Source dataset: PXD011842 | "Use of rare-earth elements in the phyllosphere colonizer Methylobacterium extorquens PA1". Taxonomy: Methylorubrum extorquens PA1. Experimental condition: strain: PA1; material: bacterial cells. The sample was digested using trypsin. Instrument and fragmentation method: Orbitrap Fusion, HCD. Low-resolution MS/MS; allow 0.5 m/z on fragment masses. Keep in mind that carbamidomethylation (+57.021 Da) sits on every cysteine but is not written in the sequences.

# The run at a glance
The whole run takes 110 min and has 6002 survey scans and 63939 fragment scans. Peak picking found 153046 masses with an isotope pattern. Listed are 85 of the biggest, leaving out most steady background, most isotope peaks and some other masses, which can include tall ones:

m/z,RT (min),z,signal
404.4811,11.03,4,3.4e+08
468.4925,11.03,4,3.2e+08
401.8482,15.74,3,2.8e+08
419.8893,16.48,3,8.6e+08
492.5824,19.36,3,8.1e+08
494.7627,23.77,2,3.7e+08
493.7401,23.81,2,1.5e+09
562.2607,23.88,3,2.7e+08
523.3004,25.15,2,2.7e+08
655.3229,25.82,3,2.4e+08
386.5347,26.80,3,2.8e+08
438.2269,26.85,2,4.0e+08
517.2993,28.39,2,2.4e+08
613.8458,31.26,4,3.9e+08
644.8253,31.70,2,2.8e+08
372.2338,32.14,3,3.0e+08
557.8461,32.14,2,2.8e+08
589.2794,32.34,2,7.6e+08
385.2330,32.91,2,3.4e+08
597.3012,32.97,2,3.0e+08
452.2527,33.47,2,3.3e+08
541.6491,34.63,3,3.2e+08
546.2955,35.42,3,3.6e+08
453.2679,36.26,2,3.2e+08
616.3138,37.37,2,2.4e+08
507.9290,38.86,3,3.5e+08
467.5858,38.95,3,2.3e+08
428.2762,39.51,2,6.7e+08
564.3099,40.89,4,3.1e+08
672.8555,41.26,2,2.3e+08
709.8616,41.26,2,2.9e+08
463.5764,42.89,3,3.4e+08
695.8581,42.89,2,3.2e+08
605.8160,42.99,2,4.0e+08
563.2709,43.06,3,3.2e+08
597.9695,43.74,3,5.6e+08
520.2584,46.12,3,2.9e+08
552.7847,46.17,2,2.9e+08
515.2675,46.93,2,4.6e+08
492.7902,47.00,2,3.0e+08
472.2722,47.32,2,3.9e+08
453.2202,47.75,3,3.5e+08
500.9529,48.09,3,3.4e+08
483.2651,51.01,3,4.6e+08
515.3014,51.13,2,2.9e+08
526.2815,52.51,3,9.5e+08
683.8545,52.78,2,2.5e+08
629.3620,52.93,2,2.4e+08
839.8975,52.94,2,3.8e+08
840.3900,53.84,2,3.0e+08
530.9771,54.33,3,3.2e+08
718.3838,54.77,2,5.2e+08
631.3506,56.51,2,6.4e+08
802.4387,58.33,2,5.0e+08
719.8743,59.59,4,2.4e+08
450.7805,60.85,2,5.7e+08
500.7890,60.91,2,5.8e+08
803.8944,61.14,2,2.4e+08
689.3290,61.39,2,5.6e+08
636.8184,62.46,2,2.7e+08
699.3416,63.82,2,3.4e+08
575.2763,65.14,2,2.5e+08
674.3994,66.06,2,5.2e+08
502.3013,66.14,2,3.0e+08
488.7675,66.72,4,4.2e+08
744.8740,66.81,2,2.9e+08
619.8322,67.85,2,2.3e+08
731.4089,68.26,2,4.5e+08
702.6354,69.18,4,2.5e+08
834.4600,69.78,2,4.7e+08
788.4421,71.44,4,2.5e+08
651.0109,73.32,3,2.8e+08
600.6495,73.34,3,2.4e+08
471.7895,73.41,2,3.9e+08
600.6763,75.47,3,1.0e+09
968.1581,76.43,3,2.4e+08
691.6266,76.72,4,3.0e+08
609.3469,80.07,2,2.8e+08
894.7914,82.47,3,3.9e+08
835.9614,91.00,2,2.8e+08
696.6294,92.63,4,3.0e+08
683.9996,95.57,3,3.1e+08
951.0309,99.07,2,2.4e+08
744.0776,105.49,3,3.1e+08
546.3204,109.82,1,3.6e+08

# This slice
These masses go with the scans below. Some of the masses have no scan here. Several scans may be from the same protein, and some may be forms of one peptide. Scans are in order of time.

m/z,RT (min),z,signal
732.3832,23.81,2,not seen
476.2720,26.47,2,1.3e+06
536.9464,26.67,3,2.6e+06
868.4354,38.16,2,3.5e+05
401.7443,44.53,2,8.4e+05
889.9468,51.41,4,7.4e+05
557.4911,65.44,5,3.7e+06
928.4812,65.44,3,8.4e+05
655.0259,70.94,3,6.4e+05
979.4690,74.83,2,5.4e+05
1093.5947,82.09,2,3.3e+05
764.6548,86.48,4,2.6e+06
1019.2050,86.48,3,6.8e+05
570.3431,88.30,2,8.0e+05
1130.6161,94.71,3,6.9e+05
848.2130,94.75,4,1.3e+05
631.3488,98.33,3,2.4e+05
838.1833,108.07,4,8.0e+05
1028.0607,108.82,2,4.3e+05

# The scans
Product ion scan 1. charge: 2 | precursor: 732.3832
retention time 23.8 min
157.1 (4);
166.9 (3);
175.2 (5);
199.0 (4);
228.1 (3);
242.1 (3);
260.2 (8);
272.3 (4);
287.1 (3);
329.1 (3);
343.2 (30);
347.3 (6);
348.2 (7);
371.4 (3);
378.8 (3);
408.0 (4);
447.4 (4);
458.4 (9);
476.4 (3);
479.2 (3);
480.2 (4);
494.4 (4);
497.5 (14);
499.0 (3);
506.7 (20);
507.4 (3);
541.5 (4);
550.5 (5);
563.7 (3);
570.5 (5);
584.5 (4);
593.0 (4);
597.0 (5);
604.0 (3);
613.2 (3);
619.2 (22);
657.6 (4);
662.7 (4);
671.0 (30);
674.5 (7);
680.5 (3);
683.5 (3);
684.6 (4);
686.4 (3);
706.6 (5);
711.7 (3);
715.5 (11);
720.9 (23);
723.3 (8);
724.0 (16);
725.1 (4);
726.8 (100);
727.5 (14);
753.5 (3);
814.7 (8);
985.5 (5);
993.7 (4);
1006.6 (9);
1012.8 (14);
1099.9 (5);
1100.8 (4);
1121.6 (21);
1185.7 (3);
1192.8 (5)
Match: RVAPPSTAPEDAPR
Conf.: strong, 90%
Labelled peaks:
175.2,y1 +R
272.3,y2 +P
343.2,y3 +A
458.4,y4 +D
1006.6,b10
1121.6,b11 +D
1192.8,b12 +A
157.1,y1-H2O

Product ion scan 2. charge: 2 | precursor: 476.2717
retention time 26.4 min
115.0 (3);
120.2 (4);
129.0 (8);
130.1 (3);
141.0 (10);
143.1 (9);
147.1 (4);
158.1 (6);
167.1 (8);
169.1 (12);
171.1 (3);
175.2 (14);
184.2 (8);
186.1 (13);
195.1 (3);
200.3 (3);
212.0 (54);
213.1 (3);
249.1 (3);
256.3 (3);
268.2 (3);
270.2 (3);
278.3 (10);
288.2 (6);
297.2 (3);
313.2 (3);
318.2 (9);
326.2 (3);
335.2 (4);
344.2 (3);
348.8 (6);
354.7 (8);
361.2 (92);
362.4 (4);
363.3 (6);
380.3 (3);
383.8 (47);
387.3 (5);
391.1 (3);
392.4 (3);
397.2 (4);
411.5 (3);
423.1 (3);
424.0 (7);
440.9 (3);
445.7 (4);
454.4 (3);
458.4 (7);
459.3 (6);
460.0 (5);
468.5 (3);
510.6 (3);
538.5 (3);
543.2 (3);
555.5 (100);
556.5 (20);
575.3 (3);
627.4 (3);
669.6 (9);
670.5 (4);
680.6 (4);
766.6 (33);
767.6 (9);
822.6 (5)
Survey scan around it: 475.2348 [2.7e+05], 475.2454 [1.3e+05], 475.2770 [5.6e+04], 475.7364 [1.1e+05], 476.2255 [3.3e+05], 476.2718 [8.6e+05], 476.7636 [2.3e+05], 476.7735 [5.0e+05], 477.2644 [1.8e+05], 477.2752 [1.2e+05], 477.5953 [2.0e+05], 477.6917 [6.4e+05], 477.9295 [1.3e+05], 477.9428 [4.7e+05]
Match: ANPNPAVIR
Conf.: very strong, 99%
Labelled peaks:
175.2,y1 +R
288.2,y2 +I
387.3,y3 +V
458.4,y4 +A
555.5,y5 +P
278.3,y5^2
669.6,y6 +N
766.6,y7 +P
383.8,y7^2
186.1,b2 +AN
397.2,b4 +PN
270.2,y2-H2O
169.1,b2-NH3
380.3,b4-NH3
556.5,y5 M+1
670.5,y6 M+1
767.6,y7 M+1

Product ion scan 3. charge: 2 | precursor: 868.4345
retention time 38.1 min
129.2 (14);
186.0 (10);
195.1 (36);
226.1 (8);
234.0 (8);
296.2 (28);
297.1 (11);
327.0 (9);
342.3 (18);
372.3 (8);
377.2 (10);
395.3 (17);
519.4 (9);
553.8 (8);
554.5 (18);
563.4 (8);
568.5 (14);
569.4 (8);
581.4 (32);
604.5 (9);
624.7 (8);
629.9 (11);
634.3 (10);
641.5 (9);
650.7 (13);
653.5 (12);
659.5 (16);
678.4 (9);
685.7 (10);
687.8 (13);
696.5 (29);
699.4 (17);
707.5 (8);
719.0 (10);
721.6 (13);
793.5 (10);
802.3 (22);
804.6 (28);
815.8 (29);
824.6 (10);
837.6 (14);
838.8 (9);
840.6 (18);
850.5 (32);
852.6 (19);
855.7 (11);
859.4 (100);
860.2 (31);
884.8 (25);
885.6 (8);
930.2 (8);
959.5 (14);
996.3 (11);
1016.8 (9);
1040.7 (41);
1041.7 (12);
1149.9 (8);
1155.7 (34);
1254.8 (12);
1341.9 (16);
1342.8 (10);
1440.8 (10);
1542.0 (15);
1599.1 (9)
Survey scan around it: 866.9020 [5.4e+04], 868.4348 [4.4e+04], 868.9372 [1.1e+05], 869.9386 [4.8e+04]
Match: HGTVSVDGVYTTGSTVR
Conf.: very strong, 99%
Labelled peaks:
519.4,y5
721.6,y7 +TT
884.8,y8 +Y
1040.7,y10 +GV
1155.7,y11 +D
1254.8,y12 +V
1341.9,y13 +S
1440.8,y14 +V
1542.0,y15 +T
1599.1,y16 +G
195.1,b2 +HG
296.2,b3 +T
395.3,b4 +V
581.4,b6 +SV
696.5,b7 +D
852.6,b9 +GV
563.4,b6-H2O
678.4,b7-H2O
859.4,parent-H2O^2
1041.7,y10 M+1
1342.8,y13 M+1

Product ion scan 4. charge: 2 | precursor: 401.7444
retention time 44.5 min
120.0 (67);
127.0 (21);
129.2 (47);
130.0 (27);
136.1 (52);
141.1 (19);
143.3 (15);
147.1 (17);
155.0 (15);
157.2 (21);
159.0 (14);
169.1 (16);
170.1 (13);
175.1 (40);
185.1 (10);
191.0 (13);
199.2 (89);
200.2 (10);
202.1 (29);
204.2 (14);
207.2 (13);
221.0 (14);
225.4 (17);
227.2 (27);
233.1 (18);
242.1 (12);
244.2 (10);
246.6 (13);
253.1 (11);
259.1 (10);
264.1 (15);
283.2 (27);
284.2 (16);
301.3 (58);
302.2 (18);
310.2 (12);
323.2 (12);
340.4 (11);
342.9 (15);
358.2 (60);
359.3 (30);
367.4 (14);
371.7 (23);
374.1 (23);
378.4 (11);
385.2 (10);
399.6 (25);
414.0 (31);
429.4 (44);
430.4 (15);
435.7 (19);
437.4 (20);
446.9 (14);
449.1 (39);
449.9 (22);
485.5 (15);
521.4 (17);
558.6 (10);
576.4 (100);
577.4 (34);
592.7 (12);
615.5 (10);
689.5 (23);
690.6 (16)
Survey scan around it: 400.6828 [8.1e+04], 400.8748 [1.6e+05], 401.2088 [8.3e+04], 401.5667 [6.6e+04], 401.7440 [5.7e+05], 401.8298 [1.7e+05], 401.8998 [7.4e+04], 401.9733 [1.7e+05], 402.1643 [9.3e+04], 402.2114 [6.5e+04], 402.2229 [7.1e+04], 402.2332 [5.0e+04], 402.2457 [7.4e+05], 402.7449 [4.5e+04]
Match: ILFAGPGK
Conf.: very strong, 99%
Labelled peaks:
147.1,y1 +K
204.2,y2 +G
301.3,y3 +P
358.2,y4 +G
429.4,y5 +A
576.4,y6 +F
689.5,y7 +L
227.2,b2 +IL
129.2,y1-H2O
283.2,y3-H2O
199.2,a2
120.0,imm. F
430.4,y5 M+1
577.4,y6 M+1

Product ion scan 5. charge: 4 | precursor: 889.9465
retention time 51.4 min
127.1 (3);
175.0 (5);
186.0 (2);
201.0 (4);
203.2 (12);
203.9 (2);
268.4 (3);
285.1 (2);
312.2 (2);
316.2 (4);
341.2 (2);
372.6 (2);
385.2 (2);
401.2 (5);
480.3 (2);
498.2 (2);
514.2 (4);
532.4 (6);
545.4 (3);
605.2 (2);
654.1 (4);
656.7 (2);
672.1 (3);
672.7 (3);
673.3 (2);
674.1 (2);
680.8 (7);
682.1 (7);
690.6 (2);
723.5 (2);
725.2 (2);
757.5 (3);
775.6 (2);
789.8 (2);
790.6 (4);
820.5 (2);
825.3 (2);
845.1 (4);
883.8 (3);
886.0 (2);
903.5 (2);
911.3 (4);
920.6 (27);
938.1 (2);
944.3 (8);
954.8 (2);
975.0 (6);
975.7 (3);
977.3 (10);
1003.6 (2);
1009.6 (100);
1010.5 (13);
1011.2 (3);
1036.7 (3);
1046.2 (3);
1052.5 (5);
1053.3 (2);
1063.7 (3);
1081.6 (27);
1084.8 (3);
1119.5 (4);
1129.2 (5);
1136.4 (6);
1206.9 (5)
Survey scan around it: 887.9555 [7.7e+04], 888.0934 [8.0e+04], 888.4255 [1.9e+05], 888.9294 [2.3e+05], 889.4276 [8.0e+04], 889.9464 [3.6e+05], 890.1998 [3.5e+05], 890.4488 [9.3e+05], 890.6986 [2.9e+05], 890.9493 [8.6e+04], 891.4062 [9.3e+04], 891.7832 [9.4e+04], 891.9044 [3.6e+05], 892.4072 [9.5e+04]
Match: no peptide assigned

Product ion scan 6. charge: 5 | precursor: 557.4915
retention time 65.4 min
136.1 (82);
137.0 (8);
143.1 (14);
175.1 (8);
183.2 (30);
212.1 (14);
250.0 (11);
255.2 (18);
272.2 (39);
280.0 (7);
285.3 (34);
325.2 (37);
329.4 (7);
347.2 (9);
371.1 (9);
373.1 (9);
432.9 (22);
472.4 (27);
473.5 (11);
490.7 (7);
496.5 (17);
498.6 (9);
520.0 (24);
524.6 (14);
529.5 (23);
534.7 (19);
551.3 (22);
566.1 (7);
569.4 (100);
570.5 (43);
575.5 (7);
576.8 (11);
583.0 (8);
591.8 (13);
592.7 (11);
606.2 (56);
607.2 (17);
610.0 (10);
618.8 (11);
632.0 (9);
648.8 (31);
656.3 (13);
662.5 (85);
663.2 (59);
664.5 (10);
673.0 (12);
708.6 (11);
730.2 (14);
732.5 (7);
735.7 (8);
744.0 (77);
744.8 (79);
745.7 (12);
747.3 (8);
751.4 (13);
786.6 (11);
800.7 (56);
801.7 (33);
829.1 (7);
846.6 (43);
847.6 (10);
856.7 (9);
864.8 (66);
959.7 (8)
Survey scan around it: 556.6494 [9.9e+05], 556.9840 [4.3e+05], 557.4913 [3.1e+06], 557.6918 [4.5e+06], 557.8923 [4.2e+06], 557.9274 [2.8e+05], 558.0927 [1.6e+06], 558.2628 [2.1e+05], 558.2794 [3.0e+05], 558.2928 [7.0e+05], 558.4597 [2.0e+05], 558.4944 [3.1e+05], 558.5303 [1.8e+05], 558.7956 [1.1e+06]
Match: AAADHLLEHHDIYIQPINYPTVPR
Conf.: very strong, 99%
Labelled peaks:
175.1,y1 +R
272.2,y2 +P
371.1,y3 +V
472.4,y4 +T
569.4,y5 +P
285.3,y5^2
732.5,y6 +Y
846.6,y7 +N
959.7,y8 +I
143.1,b2 +AA
329.4,b4 +AD
606.2,b11^2
662.5,b12^2 +I
744.0,b13^2 +Y
496.5,b13^3
800.7,b14^2 +I
864.8,b15^2 +Q
576.8,b15^3
255.2,y2-NH3
551.3,y5-H2O or a6
136.1,imm. Y
473.5,y4 M+1
570.5,y5 M+1
847.6,y7 M+1

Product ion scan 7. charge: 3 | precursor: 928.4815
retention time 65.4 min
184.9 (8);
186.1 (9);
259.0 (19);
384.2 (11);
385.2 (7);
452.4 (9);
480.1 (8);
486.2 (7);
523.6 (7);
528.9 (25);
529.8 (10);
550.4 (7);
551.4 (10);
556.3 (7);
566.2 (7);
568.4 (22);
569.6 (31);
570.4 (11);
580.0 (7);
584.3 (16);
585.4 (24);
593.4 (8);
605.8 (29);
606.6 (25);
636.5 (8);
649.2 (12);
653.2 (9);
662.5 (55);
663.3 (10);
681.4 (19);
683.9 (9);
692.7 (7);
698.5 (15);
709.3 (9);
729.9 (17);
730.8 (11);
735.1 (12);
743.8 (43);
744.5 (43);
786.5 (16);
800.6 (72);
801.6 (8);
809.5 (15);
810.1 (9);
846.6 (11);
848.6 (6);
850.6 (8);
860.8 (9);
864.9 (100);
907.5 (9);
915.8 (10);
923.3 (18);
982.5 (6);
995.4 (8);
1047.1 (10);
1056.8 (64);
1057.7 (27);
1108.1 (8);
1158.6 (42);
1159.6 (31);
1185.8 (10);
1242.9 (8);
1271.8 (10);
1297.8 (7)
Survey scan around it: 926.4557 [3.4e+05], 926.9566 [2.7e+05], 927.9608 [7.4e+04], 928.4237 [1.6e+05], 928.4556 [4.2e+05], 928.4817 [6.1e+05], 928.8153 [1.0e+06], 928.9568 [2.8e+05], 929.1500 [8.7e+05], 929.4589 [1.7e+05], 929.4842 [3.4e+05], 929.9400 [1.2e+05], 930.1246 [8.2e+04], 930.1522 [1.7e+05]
The same neutral mass as scan 6, at another charge and at about the same time. Shared peaks include scan 6's b11^2, b12^2, b13^2, b14^2, b15^2, y5 and y7.
Match: AAADHLLEHHDIYIQPINYPTVPR
Conf.: very strong, 99%
Labelled peaks:
569.6,y5
846.6,y7 +NY
1056.8,y9 +PI
528.9,y9^2
1297.8,y11 +IQ
982.5,y16^2
605.8,b11^2
662.5,b12^2 +I
743.8,b13^2 +Y
800.6,b14^2 +I
864.9,b15^2 +Q
1108.1,b19^2
735.1,b13-H2O^2
186.1,a3 or y3^2
551.4,y5-H2O or a6
1057.7,y9 M+1

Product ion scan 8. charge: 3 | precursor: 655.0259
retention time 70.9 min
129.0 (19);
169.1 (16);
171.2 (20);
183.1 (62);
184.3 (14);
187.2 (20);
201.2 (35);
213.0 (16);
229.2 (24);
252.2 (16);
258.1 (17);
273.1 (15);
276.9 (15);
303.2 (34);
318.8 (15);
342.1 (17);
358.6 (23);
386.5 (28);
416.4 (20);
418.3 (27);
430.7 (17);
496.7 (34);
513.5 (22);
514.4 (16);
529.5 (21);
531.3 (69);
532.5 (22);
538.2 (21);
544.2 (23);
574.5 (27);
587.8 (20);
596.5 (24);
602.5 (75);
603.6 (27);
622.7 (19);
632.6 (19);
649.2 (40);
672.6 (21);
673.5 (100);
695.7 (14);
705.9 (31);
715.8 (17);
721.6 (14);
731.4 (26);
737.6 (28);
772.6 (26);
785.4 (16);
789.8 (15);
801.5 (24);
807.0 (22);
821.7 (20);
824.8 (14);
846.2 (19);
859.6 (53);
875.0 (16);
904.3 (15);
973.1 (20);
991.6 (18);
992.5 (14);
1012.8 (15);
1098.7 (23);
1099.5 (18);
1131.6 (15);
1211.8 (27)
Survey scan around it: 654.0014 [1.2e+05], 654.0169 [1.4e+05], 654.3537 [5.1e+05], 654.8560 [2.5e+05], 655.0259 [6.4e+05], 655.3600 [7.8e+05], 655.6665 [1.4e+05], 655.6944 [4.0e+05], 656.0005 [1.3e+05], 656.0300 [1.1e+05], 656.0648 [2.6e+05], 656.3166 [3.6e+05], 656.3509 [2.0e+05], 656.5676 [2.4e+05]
Match: LNHPETVSLISVAALDGAR
Conf.: very strong, 99%
Labelled peaks:
303.2,y3 +GAR
418.3,y4 +D
531.3,y5 +L
602.5,y6 +A
673.5,y7 +A
772.6,y8 +V
183.1,b3^2 +LNH
991.6,b9
496.7,b9^2
596.5,b11^2 +IS
229.2,y2-NH3
513.5,y5-H2O
672.6,b13-H2O^2
859.6,y9 or b17^2
649.2,parent-H2O^3
603.6,y6 M+1

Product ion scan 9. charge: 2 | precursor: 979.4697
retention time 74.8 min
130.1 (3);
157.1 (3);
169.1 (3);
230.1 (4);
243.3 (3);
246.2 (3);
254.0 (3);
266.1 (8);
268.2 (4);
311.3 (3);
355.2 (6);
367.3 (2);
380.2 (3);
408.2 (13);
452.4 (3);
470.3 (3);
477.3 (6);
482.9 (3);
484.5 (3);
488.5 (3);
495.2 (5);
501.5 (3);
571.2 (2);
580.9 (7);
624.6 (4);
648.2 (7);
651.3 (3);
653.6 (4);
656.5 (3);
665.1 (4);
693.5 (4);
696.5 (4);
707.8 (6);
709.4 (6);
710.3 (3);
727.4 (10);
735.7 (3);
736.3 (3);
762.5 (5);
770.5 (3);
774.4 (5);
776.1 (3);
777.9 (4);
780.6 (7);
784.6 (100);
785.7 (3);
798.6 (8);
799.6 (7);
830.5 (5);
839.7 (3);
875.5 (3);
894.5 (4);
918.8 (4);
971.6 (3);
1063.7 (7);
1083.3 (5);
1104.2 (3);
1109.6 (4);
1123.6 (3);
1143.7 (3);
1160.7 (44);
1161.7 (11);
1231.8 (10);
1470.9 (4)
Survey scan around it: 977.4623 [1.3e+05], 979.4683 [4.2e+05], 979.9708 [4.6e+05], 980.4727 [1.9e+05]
Match: SESSPPAAAPPPVFDDAFR
Conf.: strong, 90%
Labelled peaks:
770.5,y6
1063.7,y9 +PPV
1160.7,y10 +P
1231.8,y11 +A
1470.9,y14 +PAA
784.6,y15^2 +P
488.5,b5
656.5,b7 +PA
727.4,b8 +A
798.6,b9 +A
1143.7,y10-NH3
470.3,b5-H2O
709.4,b8-H2O
780.6,b9-H2O
710.3,b8-H2O M+1
1161.7,y10 M+1

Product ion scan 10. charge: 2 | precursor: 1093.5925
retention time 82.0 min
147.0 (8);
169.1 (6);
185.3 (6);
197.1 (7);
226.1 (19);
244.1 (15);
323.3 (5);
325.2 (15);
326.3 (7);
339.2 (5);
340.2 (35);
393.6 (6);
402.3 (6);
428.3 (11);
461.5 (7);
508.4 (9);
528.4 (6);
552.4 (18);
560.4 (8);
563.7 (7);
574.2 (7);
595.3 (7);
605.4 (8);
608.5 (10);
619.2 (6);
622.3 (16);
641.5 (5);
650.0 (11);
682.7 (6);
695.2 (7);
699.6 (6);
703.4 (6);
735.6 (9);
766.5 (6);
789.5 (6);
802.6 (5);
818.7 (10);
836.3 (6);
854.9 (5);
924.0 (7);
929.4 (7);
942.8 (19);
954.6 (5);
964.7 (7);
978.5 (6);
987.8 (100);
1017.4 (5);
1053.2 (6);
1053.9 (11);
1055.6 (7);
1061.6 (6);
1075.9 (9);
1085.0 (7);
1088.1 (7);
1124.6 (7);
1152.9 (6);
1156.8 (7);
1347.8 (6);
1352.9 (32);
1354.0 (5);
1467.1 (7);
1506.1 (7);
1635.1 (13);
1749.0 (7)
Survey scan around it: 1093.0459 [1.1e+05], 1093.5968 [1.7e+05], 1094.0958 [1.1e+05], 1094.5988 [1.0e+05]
Match: LVPQNPANPVTLAQAIEGEPK
Conf.: very strong, 99%
Labelled peaks:
244.1,y2 +PK
942.8,y9
1055.6,y10 +L
528.4,y10^2
1156.8,y11 +T
1352.9,y13 +PV
1635.1,y16 +PAN
1749.0,y17 +N
987.8,y19^2 +PQ
552.4,b5
703.4,b7-NH3
185.3,a2
1354.0,y13 M+1

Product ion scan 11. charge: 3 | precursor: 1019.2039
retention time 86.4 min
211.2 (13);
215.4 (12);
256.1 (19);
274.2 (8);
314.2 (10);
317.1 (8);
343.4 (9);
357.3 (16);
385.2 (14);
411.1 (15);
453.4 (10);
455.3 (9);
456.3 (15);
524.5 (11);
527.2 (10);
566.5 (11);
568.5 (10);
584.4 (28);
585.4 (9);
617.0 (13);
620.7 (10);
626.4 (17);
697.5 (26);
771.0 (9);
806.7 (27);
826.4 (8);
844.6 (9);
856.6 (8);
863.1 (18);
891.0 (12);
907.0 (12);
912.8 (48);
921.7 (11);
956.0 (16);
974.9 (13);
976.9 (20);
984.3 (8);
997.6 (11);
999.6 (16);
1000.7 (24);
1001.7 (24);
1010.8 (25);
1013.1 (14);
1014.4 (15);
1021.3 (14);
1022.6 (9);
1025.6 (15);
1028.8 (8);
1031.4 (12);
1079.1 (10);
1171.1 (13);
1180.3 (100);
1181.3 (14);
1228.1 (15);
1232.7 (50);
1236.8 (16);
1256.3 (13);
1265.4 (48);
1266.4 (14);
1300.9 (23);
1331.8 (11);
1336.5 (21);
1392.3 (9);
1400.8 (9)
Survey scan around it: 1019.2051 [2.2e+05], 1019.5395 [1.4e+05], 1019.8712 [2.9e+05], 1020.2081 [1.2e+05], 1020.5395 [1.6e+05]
Match: AALEAAGLPVLHTETHIVPLMVGDAELCK
Conf.: very strong, 99%
Labelled peaks:
1022.6,y9
568.5,y10^2 +L
1232.7,y11 +P
617.0,y11^2
1331.8,y12 +V
1025.6,y18^2
1180.3,y21^2 +PVL
1236.8,y22^2 +L
1265.4,y23^2 +G
1300.9,y24^2 +A
1336.5,y25^2 +A
1400.8,y26^2 +E
256.1,b3 +AAL
385.2,b4 +E
456.3,b5 +A
527.2,b6 +A
584.4,b7 +G
697.5,b8 +L
806.7,b16^2
863.1,b17^2 +I
912.8,b18^2 +V
357.3,a4
585.4,b7 M+1

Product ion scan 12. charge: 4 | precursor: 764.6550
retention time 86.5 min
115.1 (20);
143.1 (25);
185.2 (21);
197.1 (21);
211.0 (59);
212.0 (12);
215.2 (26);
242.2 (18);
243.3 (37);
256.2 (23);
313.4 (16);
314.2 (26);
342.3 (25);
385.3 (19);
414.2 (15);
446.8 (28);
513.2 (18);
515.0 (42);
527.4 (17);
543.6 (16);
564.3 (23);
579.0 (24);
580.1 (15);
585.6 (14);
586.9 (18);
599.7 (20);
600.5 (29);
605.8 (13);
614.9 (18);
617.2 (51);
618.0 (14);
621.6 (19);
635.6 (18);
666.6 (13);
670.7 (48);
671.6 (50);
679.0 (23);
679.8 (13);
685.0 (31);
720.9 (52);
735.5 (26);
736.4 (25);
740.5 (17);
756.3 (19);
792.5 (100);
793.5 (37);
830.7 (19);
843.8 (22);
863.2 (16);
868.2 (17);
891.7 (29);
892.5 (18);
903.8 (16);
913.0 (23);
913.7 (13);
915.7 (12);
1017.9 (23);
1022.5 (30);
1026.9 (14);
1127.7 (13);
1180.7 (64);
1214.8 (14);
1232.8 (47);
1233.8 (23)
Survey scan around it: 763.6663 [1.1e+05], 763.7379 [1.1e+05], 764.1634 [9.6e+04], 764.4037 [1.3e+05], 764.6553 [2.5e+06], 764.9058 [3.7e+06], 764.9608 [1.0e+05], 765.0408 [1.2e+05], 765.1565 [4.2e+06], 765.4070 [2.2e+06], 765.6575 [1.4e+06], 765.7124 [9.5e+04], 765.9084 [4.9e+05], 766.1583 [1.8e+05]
Same neutral mass as scan 11, in a different charge state and at about the same time. The peaks in common include scan 11's b3, b4, b6, b17^2, b18^2, y9, y11 and y11^2.
Match: AALEAAGLPVLHTETHIVPLMVGDAELCK
Conf.: strong, 90%
Labelled peaks:
211.0,y3^2 +LCK
735.5,y6 +DAE
792.5,y7 +G
891.7,y8 +V
1022.5,y9 +M
1232.8,y11 +PL
617.2,y11^2
666.6,y12^2 +V
143.1,b2 +AA
256.2,b3 +L
385.3,b4 +E
527.4,b6 +AA
863.2,b17^2
913.0,b18^2 +V
1017.9,b20^2 +PL
1214.8,y11-H2O
903.8,b18-H2O^2
793.5,y7 M+1
892.5,y8 M+1
1233.8,y11 M+1

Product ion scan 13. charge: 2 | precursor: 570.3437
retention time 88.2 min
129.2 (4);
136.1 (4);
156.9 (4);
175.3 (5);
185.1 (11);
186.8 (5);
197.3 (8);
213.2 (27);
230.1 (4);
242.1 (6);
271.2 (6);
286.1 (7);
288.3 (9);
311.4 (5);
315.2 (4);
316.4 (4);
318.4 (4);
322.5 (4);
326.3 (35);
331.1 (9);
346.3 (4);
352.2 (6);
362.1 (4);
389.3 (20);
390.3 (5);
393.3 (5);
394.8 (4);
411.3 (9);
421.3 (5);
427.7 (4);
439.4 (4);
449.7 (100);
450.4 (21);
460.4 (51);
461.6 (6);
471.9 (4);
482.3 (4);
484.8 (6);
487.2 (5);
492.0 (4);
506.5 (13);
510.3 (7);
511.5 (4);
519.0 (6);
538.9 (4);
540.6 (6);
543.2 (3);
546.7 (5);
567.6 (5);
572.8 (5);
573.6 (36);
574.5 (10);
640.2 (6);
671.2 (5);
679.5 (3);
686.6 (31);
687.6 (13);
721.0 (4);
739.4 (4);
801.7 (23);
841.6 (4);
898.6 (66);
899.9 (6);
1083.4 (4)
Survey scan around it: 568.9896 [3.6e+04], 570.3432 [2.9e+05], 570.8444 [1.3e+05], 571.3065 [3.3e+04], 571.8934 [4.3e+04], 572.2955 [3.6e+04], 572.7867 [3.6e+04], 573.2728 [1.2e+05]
Match: AGLPDLIATLR
Conf.: very strong, 99%
Labelled peaks:
175.3,y1 +R
288.3,y2 +L
389.3,y3 +T
460.4,y4 +A
573.6,y5 +I
686.6,y6 +L
801.7,y7 +D
898.6,y8 +P
449.7,y8^2
506.5,y9^2 +L
129.2,b2 +AG
242.1,b3 +L
271.2,y2-NH3
390.3,y3 M+1
461.6,y4 M+1
574.5,y5 M+1
687.6,y6 M+1

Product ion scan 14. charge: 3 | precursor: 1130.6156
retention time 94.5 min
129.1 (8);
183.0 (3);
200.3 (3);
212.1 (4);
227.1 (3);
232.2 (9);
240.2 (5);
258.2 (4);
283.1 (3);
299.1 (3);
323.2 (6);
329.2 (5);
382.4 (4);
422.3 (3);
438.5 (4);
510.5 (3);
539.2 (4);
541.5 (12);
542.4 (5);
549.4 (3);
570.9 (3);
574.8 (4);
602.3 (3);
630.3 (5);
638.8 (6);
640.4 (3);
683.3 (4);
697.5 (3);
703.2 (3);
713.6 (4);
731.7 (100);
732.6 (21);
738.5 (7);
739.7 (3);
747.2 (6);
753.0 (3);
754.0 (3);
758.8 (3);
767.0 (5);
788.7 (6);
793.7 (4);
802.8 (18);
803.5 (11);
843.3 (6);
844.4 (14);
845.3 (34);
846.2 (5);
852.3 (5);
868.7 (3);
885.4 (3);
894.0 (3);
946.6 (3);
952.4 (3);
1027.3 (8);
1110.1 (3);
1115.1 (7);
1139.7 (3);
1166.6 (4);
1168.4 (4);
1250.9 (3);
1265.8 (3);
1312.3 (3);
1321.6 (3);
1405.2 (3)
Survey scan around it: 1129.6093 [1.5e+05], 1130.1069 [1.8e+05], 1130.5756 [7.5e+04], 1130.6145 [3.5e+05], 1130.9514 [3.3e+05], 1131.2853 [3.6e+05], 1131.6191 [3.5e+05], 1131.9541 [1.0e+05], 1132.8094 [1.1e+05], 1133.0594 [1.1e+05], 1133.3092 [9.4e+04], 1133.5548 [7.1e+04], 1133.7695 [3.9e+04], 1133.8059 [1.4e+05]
Match: KVPIPNAVEEVVEQAVPEPPQPVTEATPIVGR
Conf.: strong, 90%
Labelled peaks:
232.2,y2 +GR
541.5,y5 +PIV
713.6,y7 +AT
1139.7,y11
731.7,y14^2 +PPQ
844.4,y16^2 +PE
894.0,y17^2 +V
438.5,b4
767.0,b14^2
802.8,b15^2 +A
200.3,a2
542.4,y5 M+1

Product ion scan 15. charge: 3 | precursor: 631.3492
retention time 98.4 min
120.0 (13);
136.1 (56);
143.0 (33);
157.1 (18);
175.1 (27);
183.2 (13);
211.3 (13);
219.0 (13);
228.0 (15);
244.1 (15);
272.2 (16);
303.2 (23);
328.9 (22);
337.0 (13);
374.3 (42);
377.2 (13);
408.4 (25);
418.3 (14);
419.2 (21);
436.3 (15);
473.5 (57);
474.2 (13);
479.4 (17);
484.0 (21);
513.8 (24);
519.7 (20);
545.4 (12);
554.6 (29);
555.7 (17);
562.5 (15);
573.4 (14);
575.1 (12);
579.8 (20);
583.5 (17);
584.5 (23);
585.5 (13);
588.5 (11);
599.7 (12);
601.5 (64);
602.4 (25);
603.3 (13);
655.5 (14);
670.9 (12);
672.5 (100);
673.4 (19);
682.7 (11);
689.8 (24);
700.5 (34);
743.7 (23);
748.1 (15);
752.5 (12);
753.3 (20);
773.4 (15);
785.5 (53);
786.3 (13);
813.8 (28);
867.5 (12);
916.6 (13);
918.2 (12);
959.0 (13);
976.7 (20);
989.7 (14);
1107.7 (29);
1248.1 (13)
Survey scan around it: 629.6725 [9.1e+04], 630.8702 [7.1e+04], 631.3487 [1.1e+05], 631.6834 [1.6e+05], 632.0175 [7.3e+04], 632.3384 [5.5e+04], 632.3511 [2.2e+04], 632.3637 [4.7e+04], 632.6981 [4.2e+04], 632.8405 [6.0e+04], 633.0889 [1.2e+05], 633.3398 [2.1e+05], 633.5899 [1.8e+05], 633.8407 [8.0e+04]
Match: ETDKLLIYMLAQVAQR
Conf.: very strong, 99%
Labelled peaks:
175.1,y1 +R
303.2,y2 +Q
374.3,y3 +A
473.5,y4 +V
601.5,y5 +Q
672.5,y6 +A
337.0,y6^2
785.5,y7 +L
916.6,y8 +M
700.5,b6
976.7,b8 +IY
1107.7,b9 +M
554.6,b9^2
545.4,b9-H2O^2
136.1,imm. Y
602.4,y5 M+1
673.4,y6 M+1

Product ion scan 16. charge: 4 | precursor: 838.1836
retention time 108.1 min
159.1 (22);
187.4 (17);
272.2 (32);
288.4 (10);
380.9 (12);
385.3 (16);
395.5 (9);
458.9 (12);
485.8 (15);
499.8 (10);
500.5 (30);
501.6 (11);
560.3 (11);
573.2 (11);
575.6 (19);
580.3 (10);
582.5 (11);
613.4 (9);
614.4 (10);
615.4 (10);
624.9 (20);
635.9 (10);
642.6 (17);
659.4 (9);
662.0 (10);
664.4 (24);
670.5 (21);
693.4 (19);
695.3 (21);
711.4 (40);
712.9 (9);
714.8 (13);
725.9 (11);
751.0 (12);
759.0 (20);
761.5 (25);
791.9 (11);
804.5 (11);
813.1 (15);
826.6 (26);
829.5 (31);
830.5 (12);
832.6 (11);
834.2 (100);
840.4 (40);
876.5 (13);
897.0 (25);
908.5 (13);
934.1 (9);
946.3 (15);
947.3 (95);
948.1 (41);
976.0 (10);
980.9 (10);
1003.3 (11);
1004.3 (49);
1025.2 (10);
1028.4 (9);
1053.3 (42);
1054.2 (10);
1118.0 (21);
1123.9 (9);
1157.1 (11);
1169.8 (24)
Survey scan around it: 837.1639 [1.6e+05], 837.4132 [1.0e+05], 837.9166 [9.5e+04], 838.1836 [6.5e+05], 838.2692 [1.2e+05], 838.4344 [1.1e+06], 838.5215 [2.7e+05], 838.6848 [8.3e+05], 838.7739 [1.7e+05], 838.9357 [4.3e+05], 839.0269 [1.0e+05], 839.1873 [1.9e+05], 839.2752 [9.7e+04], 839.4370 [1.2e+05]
Match: ITPSPFHDDERIGALTAALVETWDTLDLPR
Conf.: strong, 90%
Labelled peaks:
272.2,y2 +PR
385.3,y3 +L
500.5,y4 +D
613.4,y5 +L
829.5,y7 +DT
1028.4,y19^2
947.3,b18^2
1053.3,b20^2 +LV
1118.0,b21^2 +E
159.1,imm. W
501.6,y4 M+1
830.5,y7 M+1

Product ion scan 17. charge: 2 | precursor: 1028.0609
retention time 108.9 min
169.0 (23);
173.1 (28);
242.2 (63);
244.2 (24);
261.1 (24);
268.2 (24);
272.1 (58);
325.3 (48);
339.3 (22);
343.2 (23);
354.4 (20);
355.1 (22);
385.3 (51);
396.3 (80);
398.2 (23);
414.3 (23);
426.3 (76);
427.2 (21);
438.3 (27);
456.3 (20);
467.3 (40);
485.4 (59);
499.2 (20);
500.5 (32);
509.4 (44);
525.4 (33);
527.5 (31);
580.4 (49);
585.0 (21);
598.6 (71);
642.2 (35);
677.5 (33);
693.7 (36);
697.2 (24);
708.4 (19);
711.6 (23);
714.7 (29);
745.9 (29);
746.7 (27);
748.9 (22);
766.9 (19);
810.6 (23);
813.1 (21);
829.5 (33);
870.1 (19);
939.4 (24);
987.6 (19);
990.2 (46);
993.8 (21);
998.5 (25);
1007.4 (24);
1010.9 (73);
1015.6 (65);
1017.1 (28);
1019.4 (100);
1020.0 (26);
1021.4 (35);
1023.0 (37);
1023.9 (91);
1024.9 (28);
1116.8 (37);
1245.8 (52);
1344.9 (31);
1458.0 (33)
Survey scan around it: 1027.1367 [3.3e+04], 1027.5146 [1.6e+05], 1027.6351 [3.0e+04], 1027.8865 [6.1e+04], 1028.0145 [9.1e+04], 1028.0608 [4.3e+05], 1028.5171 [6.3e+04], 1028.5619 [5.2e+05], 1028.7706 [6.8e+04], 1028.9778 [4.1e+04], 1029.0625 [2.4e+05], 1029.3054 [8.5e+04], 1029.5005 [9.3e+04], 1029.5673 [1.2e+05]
Compared with scan 16, this peptide measures about 1294.60 Da lighter. Shared peaks include scan 16's y2, y3, y4 and y7.
Match: IGALTAALVETWDTLDLPR
Conf.: very strong, 99%
Labelled peaks:
272.1,y2 +PR
385.3,y3 +L
500.5,y4 +D
714.7,y6 +TL
829.5,y7 +D
1015.6,y8 +W
1116.8,y9 +T
1245.8,y10 +E
1344.9,y11 +V
1458.0,y12 +L
242.2,b3 +IGA
355.1,b4 +L
456.3,b5 +T
527.5,b6 +A
598.6,b7 +A
711.6,b8 +L
810.6,b9 +V
939.4,b10 +E
998.5,y8-NH3
438.3,b5-H2O
509.4,b6-H2O
580.4,b7-H2O
499.2,a6
1019.4,parent-H2O^2

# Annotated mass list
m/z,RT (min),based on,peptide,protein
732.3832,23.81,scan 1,RVAPPSTAPEDAPR,Uncharacterized protein (A0A1P8QQM0)
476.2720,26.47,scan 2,ANPNPAVIR,Putative ornithine/diaminopimelate PLP-dependent decarboxylase (A0A2N9ANE4)
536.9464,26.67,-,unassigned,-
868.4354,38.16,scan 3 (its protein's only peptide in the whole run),HGTVSVDGVYTTGSTVR,Uncharacterized protein (A0A1P8QVT3) (rests on one peptide)
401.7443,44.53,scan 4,ILFAGPGK,Putative ornithine/diaminopimelate PLP-dependent decarboxylase (A0A2N9ANE4)
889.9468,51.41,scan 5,unassigned,-
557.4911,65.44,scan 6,AAADHLLEHHDIYIQPINYPTVPR,hemA
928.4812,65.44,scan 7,AAADHLLEHHDIYIQPINYPTVPR,hemA
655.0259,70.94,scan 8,LNHPETVSLISVAALDGAR,Urease subunit gamma (A0AAX3WIN9)
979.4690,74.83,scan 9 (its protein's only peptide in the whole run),SESSPPAAAPPPVFDDAFR,bluB (rests on one peptide)
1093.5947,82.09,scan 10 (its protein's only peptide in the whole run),LVPQNPANPVTLAQAIEGEPK,dnaE (rests on one peptide)
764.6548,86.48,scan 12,AALEAAGLPVLHTETHIVPLMVGDAELCK,hemA
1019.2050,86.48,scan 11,AALEAAGLPVLHTETHIVPLMVGDAELCK,hemA
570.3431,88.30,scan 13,AGLPDLIATLR,Putative ornithine/diaminopimelate PLP-dependent decarboxylase (A0A2N9ANE4)
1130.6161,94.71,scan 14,KVPIPNAVEEVVEQAVPEPPQPVTEATPIVGR,Uncharacterized protein (A0A1P8QQM0)
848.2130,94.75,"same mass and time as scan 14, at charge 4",KVPIPNAVEEVVEQAVPEPPQPVTEATPIVGR,Uncharacterized protein (A0A1P8QQM0)
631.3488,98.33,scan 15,ETDKLLIYMLAQVAQR,Urease subunit gamma (A0AAX3WIN9)
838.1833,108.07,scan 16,ITPSPFHDDERIGALTAALVETWDTLDLPR,hemA
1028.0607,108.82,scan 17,IGALTAALVETWDTLDLPR,hemA

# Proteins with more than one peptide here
- Scans 1 and 14: 2 peptides of Uncharacterized protein (TK0001_1822, A0A1P8QQM0, Methylorubrum extorquens). These scans cover residues 98-111 and 118-149 of its 175 residues.
- Scans 2, 4 and 13: 3 peptides of Putative ornithine/diaminopimelate PLP-dependent decarboxylase (TK0001_2279, A0A2N9ANE4, Methylorubrum extorquens). These scans cover residues 73-81, 111-118 and 270-280 of its 429 residues.
- Scans 6, 7, 11, 12, 16 and 17: 4 peptides of 5-aminolevulinate synthase (hemA, A0A1P8QV92, Methylorubrum extorquens). These scans cover residues 364-416 and 423-452 of its 462 residues.
- Scans 8 and 15: 2 peptides of Urease subunit gamma (KEC54_07345, A0AAX3WIN9, Methylorubrum extorquens). These scans cover residues 7-22 and 30-48 of its 100 residues.